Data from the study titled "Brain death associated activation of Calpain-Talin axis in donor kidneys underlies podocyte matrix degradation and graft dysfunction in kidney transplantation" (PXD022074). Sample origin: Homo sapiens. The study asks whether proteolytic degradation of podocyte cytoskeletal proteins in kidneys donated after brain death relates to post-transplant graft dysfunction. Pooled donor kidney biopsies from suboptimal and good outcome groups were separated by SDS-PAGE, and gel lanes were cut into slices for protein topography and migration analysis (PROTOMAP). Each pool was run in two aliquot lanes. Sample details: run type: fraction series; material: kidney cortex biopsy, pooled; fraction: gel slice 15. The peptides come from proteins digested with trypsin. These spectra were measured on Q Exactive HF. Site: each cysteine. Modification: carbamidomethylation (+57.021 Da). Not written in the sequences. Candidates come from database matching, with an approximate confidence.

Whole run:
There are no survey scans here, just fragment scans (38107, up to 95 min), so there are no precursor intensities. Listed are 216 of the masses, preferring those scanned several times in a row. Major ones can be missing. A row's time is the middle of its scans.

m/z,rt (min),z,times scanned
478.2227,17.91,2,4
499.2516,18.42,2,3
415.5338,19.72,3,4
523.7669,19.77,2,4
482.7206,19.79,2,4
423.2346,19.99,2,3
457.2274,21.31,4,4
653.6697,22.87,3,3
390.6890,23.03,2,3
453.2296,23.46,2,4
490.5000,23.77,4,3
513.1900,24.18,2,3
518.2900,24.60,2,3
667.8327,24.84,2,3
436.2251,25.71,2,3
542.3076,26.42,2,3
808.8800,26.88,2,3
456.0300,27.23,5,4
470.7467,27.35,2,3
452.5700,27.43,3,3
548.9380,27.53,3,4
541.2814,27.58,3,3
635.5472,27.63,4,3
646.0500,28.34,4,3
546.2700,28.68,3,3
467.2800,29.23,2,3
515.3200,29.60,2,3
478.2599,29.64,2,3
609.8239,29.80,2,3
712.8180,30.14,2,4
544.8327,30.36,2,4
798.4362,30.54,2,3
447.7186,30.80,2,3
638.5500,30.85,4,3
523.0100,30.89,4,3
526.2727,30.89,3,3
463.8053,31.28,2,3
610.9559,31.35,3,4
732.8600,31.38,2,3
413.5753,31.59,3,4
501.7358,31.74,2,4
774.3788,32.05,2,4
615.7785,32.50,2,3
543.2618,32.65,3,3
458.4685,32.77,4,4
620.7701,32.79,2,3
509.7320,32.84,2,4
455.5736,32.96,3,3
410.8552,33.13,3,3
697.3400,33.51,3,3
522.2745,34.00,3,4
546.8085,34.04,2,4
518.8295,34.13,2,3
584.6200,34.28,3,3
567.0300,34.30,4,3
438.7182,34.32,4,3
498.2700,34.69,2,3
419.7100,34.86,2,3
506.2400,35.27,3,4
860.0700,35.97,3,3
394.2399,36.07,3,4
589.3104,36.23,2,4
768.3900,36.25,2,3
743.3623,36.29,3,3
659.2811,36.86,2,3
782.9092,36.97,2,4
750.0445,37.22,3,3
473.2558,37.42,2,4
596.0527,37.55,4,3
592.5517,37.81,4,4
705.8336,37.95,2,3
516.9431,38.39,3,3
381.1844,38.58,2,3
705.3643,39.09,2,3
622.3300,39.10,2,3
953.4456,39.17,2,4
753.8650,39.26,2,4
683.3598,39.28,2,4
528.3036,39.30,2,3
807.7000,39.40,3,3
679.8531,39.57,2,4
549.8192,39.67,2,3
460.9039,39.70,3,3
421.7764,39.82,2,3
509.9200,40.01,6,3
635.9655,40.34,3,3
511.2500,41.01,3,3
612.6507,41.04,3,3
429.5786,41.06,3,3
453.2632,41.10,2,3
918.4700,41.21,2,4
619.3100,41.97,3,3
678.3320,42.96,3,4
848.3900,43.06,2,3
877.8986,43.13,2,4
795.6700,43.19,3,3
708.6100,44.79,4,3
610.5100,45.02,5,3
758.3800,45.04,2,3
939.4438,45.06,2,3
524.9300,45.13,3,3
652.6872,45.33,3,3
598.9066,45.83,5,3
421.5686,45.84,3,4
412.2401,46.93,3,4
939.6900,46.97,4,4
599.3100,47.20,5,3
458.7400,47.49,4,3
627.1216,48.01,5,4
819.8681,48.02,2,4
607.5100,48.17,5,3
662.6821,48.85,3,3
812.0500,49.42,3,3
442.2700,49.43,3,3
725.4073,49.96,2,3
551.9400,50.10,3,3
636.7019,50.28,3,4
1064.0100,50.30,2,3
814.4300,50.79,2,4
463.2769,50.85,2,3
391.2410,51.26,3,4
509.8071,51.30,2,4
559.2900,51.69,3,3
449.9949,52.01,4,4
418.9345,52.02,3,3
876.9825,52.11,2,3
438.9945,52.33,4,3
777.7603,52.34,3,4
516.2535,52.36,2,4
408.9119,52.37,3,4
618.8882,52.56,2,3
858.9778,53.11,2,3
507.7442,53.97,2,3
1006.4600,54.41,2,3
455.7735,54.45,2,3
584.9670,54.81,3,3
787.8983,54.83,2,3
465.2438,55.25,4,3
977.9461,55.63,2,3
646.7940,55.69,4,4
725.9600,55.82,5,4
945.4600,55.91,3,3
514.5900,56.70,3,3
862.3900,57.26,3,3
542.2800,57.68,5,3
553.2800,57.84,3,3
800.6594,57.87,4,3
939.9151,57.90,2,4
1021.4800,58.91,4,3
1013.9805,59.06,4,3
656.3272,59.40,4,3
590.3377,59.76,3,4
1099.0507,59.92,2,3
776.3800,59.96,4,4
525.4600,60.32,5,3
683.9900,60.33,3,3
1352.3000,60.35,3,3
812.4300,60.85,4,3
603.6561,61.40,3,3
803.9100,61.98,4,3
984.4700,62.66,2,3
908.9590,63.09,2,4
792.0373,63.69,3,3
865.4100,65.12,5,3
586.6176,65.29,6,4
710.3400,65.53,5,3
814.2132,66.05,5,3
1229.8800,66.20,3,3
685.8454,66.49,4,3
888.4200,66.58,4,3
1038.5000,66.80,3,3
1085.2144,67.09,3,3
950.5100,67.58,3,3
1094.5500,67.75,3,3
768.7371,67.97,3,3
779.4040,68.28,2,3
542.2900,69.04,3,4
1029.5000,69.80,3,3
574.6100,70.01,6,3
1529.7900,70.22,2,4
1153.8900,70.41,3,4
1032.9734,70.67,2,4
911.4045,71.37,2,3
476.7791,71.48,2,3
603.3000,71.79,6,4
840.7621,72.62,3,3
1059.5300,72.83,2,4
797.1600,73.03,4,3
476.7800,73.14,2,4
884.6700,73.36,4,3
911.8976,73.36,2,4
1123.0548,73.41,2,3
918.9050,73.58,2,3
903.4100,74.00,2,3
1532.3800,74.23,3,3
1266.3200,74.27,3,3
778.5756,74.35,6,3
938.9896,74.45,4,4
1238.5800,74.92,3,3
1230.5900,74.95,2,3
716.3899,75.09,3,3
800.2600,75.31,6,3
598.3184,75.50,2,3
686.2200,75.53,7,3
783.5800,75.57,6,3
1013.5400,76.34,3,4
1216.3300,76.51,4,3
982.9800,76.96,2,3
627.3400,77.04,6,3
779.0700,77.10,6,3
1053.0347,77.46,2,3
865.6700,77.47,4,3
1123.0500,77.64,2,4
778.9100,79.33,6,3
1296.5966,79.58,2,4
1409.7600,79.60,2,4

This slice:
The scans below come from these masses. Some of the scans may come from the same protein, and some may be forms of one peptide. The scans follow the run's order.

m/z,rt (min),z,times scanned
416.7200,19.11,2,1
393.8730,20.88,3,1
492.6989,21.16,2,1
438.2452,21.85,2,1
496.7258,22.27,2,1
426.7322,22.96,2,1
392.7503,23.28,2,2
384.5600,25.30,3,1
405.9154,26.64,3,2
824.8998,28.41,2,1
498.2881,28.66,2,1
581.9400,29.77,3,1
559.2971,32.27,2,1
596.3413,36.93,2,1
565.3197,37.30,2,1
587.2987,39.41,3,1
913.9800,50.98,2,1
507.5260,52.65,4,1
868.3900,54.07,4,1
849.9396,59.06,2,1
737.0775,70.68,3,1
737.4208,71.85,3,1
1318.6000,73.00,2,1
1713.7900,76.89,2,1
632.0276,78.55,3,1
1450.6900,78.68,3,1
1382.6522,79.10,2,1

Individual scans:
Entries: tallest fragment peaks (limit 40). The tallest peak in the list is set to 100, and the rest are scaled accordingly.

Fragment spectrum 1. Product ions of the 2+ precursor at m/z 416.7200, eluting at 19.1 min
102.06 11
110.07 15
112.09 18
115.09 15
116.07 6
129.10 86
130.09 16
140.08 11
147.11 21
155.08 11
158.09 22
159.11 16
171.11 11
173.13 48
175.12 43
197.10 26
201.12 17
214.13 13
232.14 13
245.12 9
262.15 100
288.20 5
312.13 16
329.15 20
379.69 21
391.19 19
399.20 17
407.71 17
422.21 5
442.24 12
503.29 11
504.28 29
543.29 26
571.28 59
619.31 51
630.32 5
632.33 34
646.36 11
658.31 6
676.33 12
Proposed sequence: GRDLESR
P(correct): 0.90
Interpreted peaks:
262.15,y2
571.28,b5
619.31,y5
175.12,y1
504.28,y4
543.29,a5
197.10,b2-NH3
158.09,y1-NH3
379.69,y6-NH3(2+)
329.15,b3
391.19,y3
112.09,Imm-R-NH3
407.71,precursor-H2O(2+)
312.13,b3-NH3
214.13,b2
442.24,b4
102.06,Imm-E
245.12,y2-NH3
658.31,b6
630.32,a6

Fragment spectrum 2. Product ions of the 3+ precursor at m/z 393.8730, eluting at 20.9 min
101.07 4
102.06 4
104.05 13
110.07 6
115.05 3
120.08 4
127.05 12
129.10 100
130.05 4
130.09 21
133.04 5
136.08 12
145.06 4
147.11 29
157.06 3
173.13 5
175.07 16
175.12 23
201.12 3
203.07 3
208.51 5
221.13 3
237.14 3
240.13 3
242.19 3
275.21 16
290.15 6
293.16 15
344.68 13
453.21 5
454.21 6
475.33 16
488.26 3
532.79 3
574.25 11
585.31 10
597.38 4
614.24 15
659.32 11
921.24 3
Proposed sequence: DSEKNMSIKK
P(correct): 0.99
Interpreted peaks:
129.10,y1-H2O
147.11,y1
130.09,y1-NH3
175.07,a2
275.21,y2
475.33,y4
104.05,Imm-M
574.25,b5
453.21,b8(2+)
102.06,Imm-E
532.79,y9(2+)
203.07,b2

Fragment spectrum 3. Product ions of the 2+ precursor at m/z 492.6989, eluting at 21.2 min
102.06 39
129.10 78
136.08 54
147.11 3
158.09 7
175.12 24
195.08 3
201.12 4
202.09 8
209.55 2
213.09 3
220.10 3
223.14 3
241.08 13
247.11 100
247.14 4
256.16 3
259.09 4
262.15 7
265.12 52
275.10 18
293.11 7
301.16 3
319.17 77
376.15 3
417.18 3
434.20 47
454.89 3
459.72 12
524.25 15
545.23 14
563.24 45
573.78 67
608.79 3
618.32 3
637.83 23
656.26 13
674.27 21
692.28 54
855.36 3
Proposed sequence: EYEEDGSR
P(correct): 0.99
Interpreted peaks:
319.17,y3
136.08,Imm-Y
692.28,y6
265.12,a2
434.20,y4
563.24,y5
102.06,a1
175.12,y1
674.27,y6-H2O
275.10,b2-H2O
545.23,y5-H2O
241.08,internal EE-H2O
262.15,y2
158.09,y1-NH3
293.11,b2
259.09,internal EE
301.16,y3-H2O
417.18,y4-NH3

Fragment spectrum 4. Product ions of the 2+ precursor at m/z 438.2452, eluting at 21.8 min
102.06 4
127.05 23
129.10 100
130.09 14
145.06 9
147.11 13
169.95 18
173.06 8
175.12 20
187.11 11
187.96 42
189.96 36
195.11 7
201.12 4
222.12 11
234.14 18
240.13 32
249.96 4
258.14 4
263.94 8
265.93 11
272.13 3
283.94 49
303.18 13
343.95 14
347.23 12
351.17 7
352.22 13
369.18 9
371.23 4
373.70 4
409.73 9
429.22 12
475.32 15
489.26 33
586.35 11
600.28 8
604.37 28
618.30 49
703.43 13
Proposed sequence: GDVEKLSK
P(correct): 0.99
Interpreted peaks:
129.10,y1-H2O
604.37,y5
234.14,y2
475.32,y4
130.09,y1-NH3
703.43,y6
147.11,y1
352.22,y6(2+)
347.23,y3
586.35,y5-H2O
409.73,y7(2+)
145.06,a2
173.06,b2
102.06,Imm-E
371.23,internal EKL
272.13,b3

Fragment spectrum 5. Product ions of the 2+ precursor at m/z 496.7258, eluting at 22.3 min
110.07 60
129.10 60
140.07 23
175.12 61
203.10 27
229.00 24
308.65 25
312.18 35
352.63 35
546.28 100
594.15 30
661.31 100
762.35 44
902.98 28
Proposed sequence: ETTDSFHR
P(correct): 0.99
Interpreted peaks:
546.28,y4
661.31,y5
175.12,y1
110.07,Imm-H
762.35,y6
312.18,y2
203.10,a2

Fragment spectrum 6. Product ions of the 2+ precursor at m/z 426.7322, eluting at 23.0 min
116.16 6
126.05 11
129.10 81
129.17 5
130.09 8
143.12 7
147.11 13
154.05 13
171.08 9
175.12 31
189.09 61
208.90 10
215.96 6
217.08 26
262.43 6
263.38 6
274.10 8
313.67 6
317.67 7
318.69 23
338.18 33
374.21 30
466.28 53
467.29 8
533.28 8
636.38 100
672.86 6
Proposed sequence: SEGIKYR
P(correct): 0.99
Interpreted peaks:
636.38,y5
189.09,a2
466.28,y3
338.18,y2
175.12,y1
374.21,y6-H2O(2+)
217.08,b2
318.69,y5(2+)
274.10,b3

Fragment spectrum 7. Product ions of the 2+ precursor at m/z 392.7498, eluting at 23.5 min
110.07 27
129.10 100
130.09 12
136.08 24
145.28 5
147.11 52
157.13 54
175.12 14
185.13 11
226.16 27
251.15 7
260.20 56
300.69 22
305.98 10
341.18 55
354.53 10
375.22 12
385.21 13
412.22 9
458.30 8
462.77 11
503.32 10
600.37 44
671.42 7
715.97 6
Proposed sequence: LAPKDIK
P(correct): 0.99
Interpreted peaks:
129.10,y1-H2O
260.20,y2
341.18,internal PKD
157.13,a2
147.11,y1
600.37,y5
226.16,internal PK
300.69,y5(2+)
375.22,y3
130.09,y1-NH3
185.13,b2
503.32,y4
412.22,internal APKD
671.42,y6

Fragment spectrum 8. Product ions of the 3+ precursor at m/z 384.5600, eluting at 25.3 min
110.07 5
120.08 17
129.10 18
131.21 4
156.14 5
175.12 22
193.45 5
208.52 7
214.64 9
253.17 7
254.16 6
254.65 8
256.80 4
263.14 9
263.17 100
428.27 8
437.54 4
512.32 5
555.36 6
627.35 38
Proposed sequence: IRIEDPPRR
P(correct): 0.99
Interpreted peaks:
263.17,y4(2+)
627.35,b5
175.12,y1
214.64,y3(2+)
254.65,y4-NH3(2+)
428.27,y3
253.17,b2-NH3
254.16,internal PR
512.32,b4

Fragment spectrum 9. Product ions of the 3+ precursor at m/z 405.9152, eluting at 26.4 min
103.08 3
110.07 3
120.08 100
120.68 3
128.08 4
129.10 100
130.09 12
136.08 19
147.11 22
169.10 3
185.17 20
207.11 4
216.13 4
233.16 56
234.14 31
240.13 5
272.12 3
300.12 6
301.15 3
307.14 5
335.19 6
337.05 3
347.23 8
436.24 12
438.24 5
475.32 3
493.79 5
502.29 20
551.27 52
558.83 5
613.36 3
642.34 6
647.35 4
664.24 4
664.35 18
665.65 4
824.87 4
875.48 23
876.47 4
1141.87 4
Against scan 4, the neutral mass is about 340.25 Da heavier. Shared peaks include that scan's y1, y2, y3 and y4.
Proposed sequence: VLKGDVEKLSK
P(correct): 0.98
Interpreted peaks:
129.10,y1-H2O
234.14,y2
875.48,y8
147.11,y1
502.29,y9(2+)
185.17,a2
130.09,y1-NH3
347.23,y3
558.83,y10(2+)
438.24,y8(2+)
216.13,y2-H2O
475.32,y4
301.15,internal KGD
272.12,internal GDV

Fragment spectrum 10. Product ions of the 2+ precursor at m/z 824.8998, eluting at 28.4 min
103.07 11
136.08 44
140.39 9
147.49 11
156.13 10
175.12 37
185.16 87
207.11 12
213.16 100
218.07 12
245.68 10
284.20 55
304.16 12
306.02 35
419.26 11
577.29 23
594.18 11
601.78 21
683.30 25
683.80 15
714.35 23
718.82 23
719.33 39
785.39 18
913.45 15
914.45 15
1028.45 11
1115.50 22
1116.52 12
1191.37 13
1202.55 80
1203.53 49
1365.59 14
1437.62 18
Proposed sequence: LVAYSSDQAHSSVER
P(correct): 0.99
Interpreted peaks:
213.16,b2
185.16,a2
1202.55,y11
284.20,b3
136.08,Imm-Y
719.33,y13(2+) M+1
175.12,y1
683.30,y12(2+)
577.29,y5
718.82,y13(2+)
714.35,y6
1115.50,y10
601.78,y11(2+)
785.39,y7
914.45,y8 M+1
913.45,y8
1365.59,y12
304.16,y2

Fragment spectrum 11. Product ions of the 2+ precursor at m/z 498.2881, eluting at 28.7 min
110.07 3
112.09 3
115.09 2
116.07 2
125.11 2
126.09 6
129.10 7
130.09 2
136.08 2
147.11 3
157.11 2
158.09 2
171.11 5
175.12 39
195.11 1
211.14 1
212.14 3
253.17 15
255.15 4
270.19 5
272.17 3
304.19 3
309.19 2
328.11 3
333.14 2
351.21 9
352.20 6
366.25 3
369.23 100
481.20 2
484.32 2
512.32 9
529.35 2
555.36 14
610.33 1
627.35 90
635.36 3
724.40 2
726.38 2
Against scan 8, this peptide measures about 156.10 Da lighter. The peaks in common include that scan's b4, b5 and y1. Moved by the same mass: scan 8's y3 to 272.17 (y2 here).
Proposed sequence: IRIEDPPR
P(correct): 0.90
Interpreted peaks:
369.23,y3
627.35,b5
175.12,y1
253.17,b2-NH3
351.21,y3-H2O
512.32,b4
352.20,y3-NH3
270.19,b2
255.15,y2-NH3
272.17,y2
366.25,b3-NH3
112.09,Imm-R-NH3
158.09,y1-NH3
724.40,b6
726.38,y6
484.32,a4
157.11,y1-H2O
610.33,b5-NH3
195.11,internal PP

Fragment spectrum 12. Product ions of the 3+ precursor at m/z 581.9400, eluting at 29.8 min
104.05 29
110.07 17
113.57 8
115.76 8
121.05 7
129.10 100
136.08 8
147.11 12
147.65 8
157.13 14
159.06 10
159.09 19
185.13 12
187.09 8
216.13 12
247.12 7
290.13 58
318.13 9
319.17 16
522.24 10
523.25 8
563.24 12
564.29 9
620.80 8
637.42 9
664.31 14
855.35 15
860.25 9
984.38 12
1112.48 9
Proposed sequence: MWVSKKEYEEDGSR
P(correct): 0.99
Interpreted peaks:
290.13,a2
104.05,Imm-M
159.09,Imm-W
319.17,y3
855.35,y7
664.31,y11(2+)
216.13,internal SK
984.38,y8
563.24,y5
318.13,b2
1112.48,y9
620.80,y10(2+)
136.08,Imm-Y

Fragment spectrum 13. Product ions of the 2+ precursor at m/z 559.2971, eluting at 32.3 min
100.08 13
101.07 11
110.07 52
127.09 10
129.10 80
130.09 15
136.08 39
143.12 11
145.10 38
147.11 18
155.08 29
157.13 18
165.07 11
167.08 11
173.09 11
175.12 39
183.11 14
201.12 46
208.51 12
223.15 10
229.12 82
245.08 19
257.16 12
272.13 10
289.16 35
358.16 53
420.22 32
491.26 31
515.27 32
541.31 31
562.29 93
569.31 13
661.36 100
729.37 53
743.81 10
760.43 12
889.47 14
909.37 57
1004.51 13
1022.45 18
Proposed sequence: LDEVVAAGSTR
P(correct): 0.99
Interpreted peaks:
661.36,y7
562.29,y6
229.12,b2
358.16,b3
201.12,a2
175.12,y1
420.22,y4
491.26,y5
245.08,internal DE
889.47,y9
1004.51,y10
760.43,y8

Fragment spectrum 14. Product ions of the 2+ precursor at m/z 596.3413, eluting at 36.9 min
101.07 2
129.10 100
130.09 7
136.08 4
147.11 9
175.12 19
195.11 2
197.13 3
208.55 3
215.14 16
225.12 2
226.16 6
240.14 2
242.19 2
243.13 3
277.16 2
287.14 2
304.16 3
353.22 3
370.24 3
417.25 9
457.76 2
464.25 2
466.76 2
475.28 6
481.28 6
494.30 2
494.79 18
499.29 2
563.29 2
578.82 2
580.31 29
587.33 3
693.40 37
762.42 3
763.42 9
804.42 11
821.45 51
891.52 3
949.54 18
Proposed sequence: ELKQLYLER
P(correct): 0.99
Interpreted peaks:
821.45,y6
693.40,y5
580.31,y4
175.12,y1
949.54,y7
215.14,a2
804.42,y6-NH3
417.25,y3
475.28,y7(2+)
481.28,b4-H2O
136.08,Imm-Y
370.24,internal LKQ
587.33,precursor-H2O(2+)
304.16,y2
353.22,b3-H2O
243.13,b2
563.29,y4-NH3
466.76,y7-NH3(2+)
101.07,Imm-Q
242.19,internal LK
277.16,internal LY
287.14,y2-NH3
225.12,b2-H2O

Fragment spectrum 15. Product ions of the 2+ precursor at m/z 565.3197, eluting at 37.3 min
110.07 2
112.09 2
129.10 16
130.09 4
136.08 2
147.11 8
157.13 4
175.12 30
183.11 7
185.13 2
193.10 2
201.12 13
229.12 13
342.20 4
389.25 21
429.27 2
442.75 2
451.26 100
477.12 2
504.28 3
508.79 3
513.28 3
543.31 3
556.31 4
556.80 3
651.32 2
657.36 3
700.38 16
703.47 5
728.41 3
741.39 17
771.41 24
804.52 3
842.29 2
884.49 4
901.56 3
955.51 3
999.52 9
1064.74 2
Proposed sequence: LDIAGRDITR
P(correct): 0.99
Interpreted peaks:
451.26,y8(2+)
175.12,y1
771.41,y7-NH3
389.25,y3
741.39,b7
700.38,y6-NH3
229.12,b2
201.12,a2
999.52,y9-NH3
157.13,internal IA-CO
884.49,y8-NH3
556.31,precursor-H2O(2+)
342.20,b3
556.80,precursor-NH3(2+)
504.28,y4
185.13,internal IA
442.75,y8-NH3(2+)
112.09,Imm-R-NH3

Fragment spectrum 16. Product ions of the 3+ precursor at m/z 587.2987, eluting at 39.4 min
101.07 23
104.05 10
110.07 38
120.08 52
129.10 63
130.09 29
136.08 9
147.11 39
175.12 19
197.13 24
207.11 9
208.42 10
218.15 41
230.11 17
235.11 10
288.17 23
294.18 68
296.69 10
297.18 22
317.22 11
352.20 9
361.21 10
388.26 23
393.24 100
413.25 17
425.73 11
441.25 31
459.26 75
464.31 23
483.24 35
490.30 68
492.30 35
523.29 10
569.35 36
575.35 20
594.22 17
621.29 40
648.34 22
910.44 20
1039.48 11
Proposed sequence: RVHVTQEDFEMAVAK
P(correct): 0.99
Interpreted peaks:
393.24,b3
129.10,y1-H2O
120.08,b2-NH3(2+)
218.15,y2
621.29,b10(2+)
147.11,y1
110.07,Imm-H
483.24,b8(2+)
492.30,b4
130.09,y1-NH3
288.17,b5-H2O(2+)
464.31,a4
388.26,y4
101.07,Imm-Q
648.34,y6
297.18,b5(2+)
910.44,y8
575.35,b5-H2O
230.11,internal TQ
425.73,b7(2+)
317.22,y3
1039.48,y9
361.21,b6(2+)
104.05,Imm-M
352.20,b6-H2O(2+)

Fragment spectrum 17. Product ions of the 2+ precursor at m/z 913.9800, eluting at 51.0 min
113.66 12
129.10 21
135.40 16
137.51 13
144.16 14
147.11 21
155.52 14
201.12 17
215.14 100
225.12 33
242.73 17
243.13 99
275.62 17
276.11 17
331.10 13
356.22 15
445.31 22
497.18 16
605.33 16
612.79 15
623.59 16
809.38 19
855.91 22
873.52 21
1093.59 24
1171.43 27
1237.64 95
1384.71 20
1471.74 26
Proposed sequence: EIISFGSGYGGNSLLGKK
P(correct): 0.90
Interpreted peaks:
215.14,a2
243.13,b2
1237.64,y13
225.12,b2-H2O
1471.74,y15
1093.59,y11
445.31,y4
147.11,y1
129.10,y1-H2O
873.52,y9
1384.71,y14
356.22,b3

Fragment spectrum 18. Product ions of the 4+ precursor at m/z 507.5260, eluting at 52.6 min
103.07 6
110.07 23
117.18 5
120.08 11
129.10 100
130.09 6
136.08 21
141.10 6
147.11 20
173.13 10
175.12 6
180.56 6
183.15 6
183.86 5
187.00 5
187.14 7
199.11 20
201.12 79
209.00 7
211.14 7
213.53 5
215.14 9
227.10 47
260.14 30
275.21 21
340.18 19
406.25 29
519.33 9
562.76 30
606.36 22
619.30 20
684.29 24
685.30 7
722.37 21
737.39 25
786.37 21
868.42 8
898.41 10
Proposed sequence: LPELTPAERDDLASIMKK
P(correct): 0.99
Interpreted peaks:
129.10,y1-H2O
406.25,y3
737.39,y13(2+)
684.29,internal PAERDD
606.36,y5
275.21,y2
619.30,b11(2+)
147.11,y1
340.18,b3
519.33,y4
868.42,b16-NH3(2+)
211.14,b2
183.15,a2
130.09,y1-NH3

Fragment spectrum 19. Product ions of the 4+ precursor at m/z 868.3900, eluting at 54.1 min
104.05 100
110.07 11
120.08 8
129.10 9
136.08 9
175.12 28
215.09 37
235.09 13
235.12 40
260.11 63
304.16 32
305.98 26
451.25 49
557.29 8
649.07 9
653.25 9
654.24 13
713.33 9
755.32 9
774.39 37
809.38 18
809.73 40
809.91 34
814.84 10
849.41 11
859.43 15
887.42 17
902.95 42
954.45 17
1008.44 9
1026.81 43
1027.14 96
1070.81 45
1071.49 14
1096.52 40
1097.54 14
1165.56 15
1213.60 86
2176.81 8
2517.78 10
Proposed sequence: GAMMGCSNPHPHCQVWASSFLPDIAQREER via the M+2 peak
P(correct): 0.45
Close rivals: GAMMGCSN[Deamidated]PHPHCQVWASSFLPDIAQREER via the M+1 peak (prob. 0.40); another sequence or form (prob. 0.15)
Interpreted peaks for the first candidate:
104.05,Imm-M
1027.14,y26(3+) M+1
1213.60,y20(2+)
260.11,b3
451.25,y7(2+)
1026.81,y26(3+)
902.95,y15(2+)
1096.52,y18(2+)
235.12,internal PH
774.39,y13(2+)
809.91,y14(2+)
304.16,y2
175.12,y1
809.38,y20(3+)
887.42,y22(3+)
954.45,y24(3+)
110.07,Imm-H
120.08,Imm-F
557.29,y9(2+)

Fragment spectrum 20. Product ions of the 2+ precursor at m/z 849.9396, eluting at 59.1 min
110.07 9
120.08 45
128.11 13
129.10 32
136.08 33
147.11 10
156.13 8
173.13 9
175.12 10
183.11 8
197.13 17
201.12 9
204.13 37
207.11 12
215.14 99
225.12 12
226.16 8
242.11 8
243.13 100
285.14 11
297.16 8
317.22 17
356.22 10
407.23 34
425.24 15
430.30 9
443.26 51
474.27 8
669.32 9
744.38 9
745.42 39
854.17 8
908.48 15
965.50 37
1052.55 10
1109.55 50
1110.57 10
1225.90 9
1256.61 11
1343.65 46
Relative to scan 17, this peptide measures about 128.08 Da lighter. The peaks in common include that scan's b2, b3 and y1. Moved by the same mass: that scan's y4 to 317.22 (y3 here), y9 to 745.42 (y8 here), y11 to 965.50 (y10 here), y13 to 1109.55 (y12 here), y14 to 1256.61 (y13 here).
Proposed sequence: EIISFGSGYGGNSLLGK
P(correct): 0.99
Interpreted peaks:
243.13,b2
215.14,a2
1109.55,y12
1343.65,y14
120.08,Imm-F
745.42,y8
965.50,y10
204.13,y2
136.08,Imm-Y
129.10,y1-H2O
317.22,y3
425.24,b4-H2O
908.48,y9
225.12,b2-H2O
1256.61,y13
1052.55,y11
356.22,b3
147.11,y1
430.30,y4
201.12,internal IS
173.13,internal IS-CO
183.11,internal IS-H2O

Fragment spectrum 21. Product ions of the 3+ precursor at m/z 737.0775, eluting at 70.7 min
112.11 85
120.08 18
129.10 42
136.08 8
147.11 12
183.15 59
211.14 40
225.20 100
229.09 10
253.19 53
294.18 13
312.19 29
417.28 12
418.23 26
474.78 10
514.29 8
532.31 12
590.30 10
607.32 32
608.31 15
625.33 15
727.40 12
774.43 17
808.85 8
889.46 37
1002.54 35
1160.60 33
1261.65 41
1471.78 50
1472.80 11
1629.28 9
Proposed sequence: unassigned

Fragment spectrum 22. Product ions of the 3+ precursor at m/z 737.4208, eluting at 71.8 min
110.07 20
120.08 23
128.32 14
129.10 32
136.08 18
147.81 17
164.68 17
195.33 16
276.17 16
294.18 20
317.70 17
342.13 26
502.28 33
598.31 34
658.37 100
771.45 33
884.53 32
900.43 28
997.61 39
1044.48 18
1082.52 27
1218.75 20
Proposed sequence: STKEIPDEISILLLGVAHFK
P(correct): 0.90
Interpreted peaks:
658.37,y6
997.61,y9
598.31,b11-H2O(2+)
771.45,y7
502.28,y4
129.10,y1-H2O
884.53,y8
900.43,b8
342.13,internal PDE
120.08,Imm-F
110.07,Imm-H
294.18,y2

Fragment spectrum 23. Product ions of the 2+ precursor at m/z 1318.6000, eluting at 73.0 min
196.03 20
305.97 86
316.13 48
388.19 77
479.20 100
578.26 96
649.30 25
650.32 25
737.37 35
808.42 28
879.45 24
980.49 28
Proposed sequence: [Acetyl]-LCYVALDFEQEM[Oxidation]ATVASSSSLEK
P(correct): 0.40
Close rivals: another sequence or form (prob. 0.60)
Interpreted peaks:
479.20,b3
578.26,b4
316.13,b2
737.37,y7
808.42,y8
649.30,b5

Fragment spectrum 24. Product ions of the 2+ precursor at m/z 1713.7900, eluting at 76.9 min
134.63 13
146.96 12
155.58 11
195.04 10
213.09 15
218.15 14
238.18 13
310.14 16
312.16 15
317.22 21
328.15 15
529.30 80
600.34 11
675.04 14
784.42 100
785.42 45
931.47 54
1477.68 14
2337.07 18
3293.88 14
Proposed sequence: IGFPETTEEELEEIASENSDCIFPSAPDVKA via the M+2 peak
P(correct): 0.55
Close rivals: IGFPETTEEELEEIASEN[Deamidated]SDCIFPSAPDVKA via the M+1 peak (prob. 0.05); another sequence or form (prob. 0.40)
Interpreted peaks for the first candidate:
784.42,y8
529.30,y5
931.47,y9
317.22,y3
310.14,internal PET-H2O
328.15,internal PET
312.16,internal PDV
213.09,internal PD
218.15,y2
600.34,y6

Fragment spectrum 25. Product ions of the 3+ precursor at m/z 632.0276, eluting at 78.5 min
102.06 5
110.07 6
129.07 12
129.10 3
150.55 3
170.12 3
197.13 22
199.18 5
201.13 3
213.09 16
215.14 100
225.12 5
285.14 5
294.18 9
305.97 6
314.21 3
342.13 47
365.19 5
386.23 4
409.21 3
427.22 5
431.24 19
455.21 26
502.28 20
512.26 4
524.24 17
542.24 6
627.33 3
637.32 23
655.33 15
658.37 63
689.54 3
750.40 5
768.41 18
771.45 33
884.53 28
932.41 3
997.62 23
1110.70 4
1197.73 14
Relative to scan 22, the neutral mass is about 316.18 Da lighter. Shared peaks include that scan's y2, y4, y6, y7, y8 and y9.
Proposed sequence: EIPDEISILLLGVAHFK
P(correct): 0.99
Interpreted peaks:
215.14,a2
658.37,y6
342.13,internal PDE
771.45,y7
884.53,y8
455.21,b4
997.62,y9
502.28,y4
431.24,y3
213.09,internal PD
655.33,internal PDEISI
1197.73,y11
294.18,y2
542.24,internal PDEIS
110.07,Imm-H
225.12,b2-H2O
427.22,a4
365.19,internal GVAH
102.06,a1
285.14,internal HF
1110.70,y10
386.23,y7(2+)
129.10,y1-H2O
314.21,internal ISI

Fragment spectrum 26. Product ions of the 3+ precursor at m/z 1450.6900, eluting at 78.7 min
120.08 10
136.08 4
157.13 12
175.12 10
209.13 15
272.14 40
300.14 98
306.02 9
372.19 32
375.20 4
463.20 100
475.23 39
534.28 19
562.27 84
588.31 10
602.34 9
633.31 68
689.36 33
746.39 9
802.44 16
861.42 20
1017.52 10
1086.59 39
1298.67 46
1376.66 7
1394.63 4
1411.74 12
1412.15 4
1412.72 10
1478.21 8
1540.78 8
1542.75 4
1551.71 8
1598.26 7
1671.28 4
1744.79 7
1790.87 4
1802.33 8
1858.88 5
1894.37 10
Proposed sequence: LCYVALDFEQEMATVASSSSLEKSYELPDGQVITIGNER
P(correct): 0.90
Interpreted peaks:
1298.67,y12
1086.59,y10
475.23,y4
689.36,y6
802.44,y7
1411.74,y13
588.31,y5
175.12,y1
120.08,Imm-F
1540.78,y14
1790.87,y16
136.08,Imm-Y

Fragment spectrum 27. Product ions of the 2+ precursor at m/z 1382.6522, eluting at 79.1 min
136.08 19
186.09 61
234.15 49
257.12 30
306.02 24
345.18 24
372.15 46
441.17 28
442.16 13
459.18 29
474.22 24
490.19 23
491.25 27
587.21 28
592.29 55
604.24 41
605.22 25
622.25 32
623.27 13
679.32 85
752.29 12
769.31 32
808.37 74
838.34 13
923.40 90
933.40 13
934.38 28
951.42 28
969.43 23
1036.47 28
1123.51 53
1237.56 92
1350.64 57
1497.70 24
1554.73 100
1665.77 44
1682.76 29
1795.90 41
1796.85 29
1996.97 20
Proposed sequence: NAADSYFSLLQGFINSLDESTQESK
P(correct): 0.99
Interpreted peaks:
1554.73,y14
1237.56,y11
923.40,y8
679.32,y6
808.37,y7
186.09,b2
1350.64,y12
592.29,y5
1123.51,y10
234.15,y2
372.15,b4
1665.77,y15-NH3
604.24,b6-H2O
1795.90,y16
622.25,b6
769.31,b7
257.12,b3
1682.76,y15
459.18,b5
441.17,b5-H2O
1036.47,y9
951.42,b9-H2O
491.25,y4
605.22,b6-NH3
1497.70,y13
474.22,y4-NH3
345.18,y3-H2O
969.43,b9
136.08,Imm-Y
442.16,b5-NH3
838.34,b8-H2O
752.29,b7-NH3

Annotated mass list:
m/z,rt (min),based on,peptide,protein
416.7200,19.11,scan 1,GRDLESR,BROX
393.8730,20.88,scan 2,DSEKNMSIKK,PSMC5
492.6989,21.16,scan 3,EYEEDGSR,ACTR1B
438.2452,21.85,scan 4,GDVEKLSK,ACTR2
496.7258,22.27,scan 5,ETTDSFHR,CTBS
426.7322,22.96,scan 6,SEGIKYR,AP1M1
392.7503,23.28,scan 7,LAPKDIK,ACTR1B
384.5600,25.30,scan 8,IRIEDPPRR,ACTR2
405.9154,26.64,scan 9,VLKGDVEKLSK,ACTR2
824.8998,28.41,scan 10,LVAYSSDQAHSSVER,DDC
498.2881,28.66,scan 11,IRIEDPPR,ACTR2
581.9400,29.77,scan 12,MWVSKKEYEEDGSR,ACTR1B
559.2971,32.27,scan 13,LDEVVAAGSTR,ACSF2
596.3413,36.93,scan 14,ELKQLYLER,ACTR2
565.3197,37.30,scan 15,LDIAGRDITR,ACTR2
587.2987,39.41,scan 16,RVHVTQEDFEMAVAK,PSMC5
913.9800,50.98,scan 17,EIISFGSGYGGNSLLGKK,PCK2 (or a close relative)
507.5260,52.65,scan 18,LPELTPAERDDLASIMKK,GALT
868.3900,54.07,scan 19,GAMMGCSNPHPHCQVWASSFLPDIAQREER via the M+2 peak (uncertain),GALT
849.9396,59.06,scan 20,EIISFGSGYGGNSLLGK,PCK2 (or a close relative)
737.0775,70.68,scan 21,unlabelled,-
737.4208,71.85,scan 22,STKEIPDEISILLLGVAHFK,SERPINF1
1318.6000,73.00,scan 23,[Acetyl]-LCYVALDFEQEM[Oxidation]ATVASSSSLEK (only a guess),"POTEF, if the peptide is right"
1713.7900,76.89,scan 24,IGFPETTEEELEEIASENSDCIFPSAPDVKA via the M+2 peak (uncertain),"STRAP, if the peptide is right"
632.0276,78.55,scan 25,EIPDEISILLLGVAHFK,SERPINF1
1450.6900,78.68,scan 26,LCYVALDFEQEMATVASSSSLEKSYELPDGQVITIGNER,POTEF
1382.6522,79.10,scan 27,NAADSYFSLLQGFINSLDESTQESK,BROX

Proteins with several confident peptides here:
- Scans 1 and 27: 2 peptides of BRO1 domain-containing protein BROX (BROX, Q5VW32). These scans cover residues 59-83 and 172-178 of its 411 residues.
- Scans 2 and 16: 2 peptides of 26S proteasome regulatory subunit 8 (PSMC5, P62195). These scans cover residues 375-389 and 394-403 of its 406 residues.
- Scans 3, 7 and 12: 3 peptides of Beta-centractin (ACTR1B, P42025). These scans cover residues 321-327 and 356-369 of its 376 residues.
- Scans 4, 8, 9, 11, 14 and 15: 6 peptides of Actin-related protein 2 (ACTR2, P61160). These scans cover residues 182-191, 320-339 and 342-350 of its 394 residues.
- Scans 17 and 20: 2 peptides of Phosphoenolpyruvate carboxykinase [GTP], mitochondrial (PCK2, Q16822). These scans cover residues 245-262 of its 640 residues. Each could also come from a close relative.
- Scans 18 and 19: 2 peptides of Galactose-1-phosphate uridylyltransferase (GALT, P07902). These scans cover residues 175-204 and 264-281 of its 379 residues.
- Scans 22 and 25: 2 peptides of Pigment epithelium-derived factor (SERPINF1, P36955). These scans cover residues 195-214 of its 418 residues.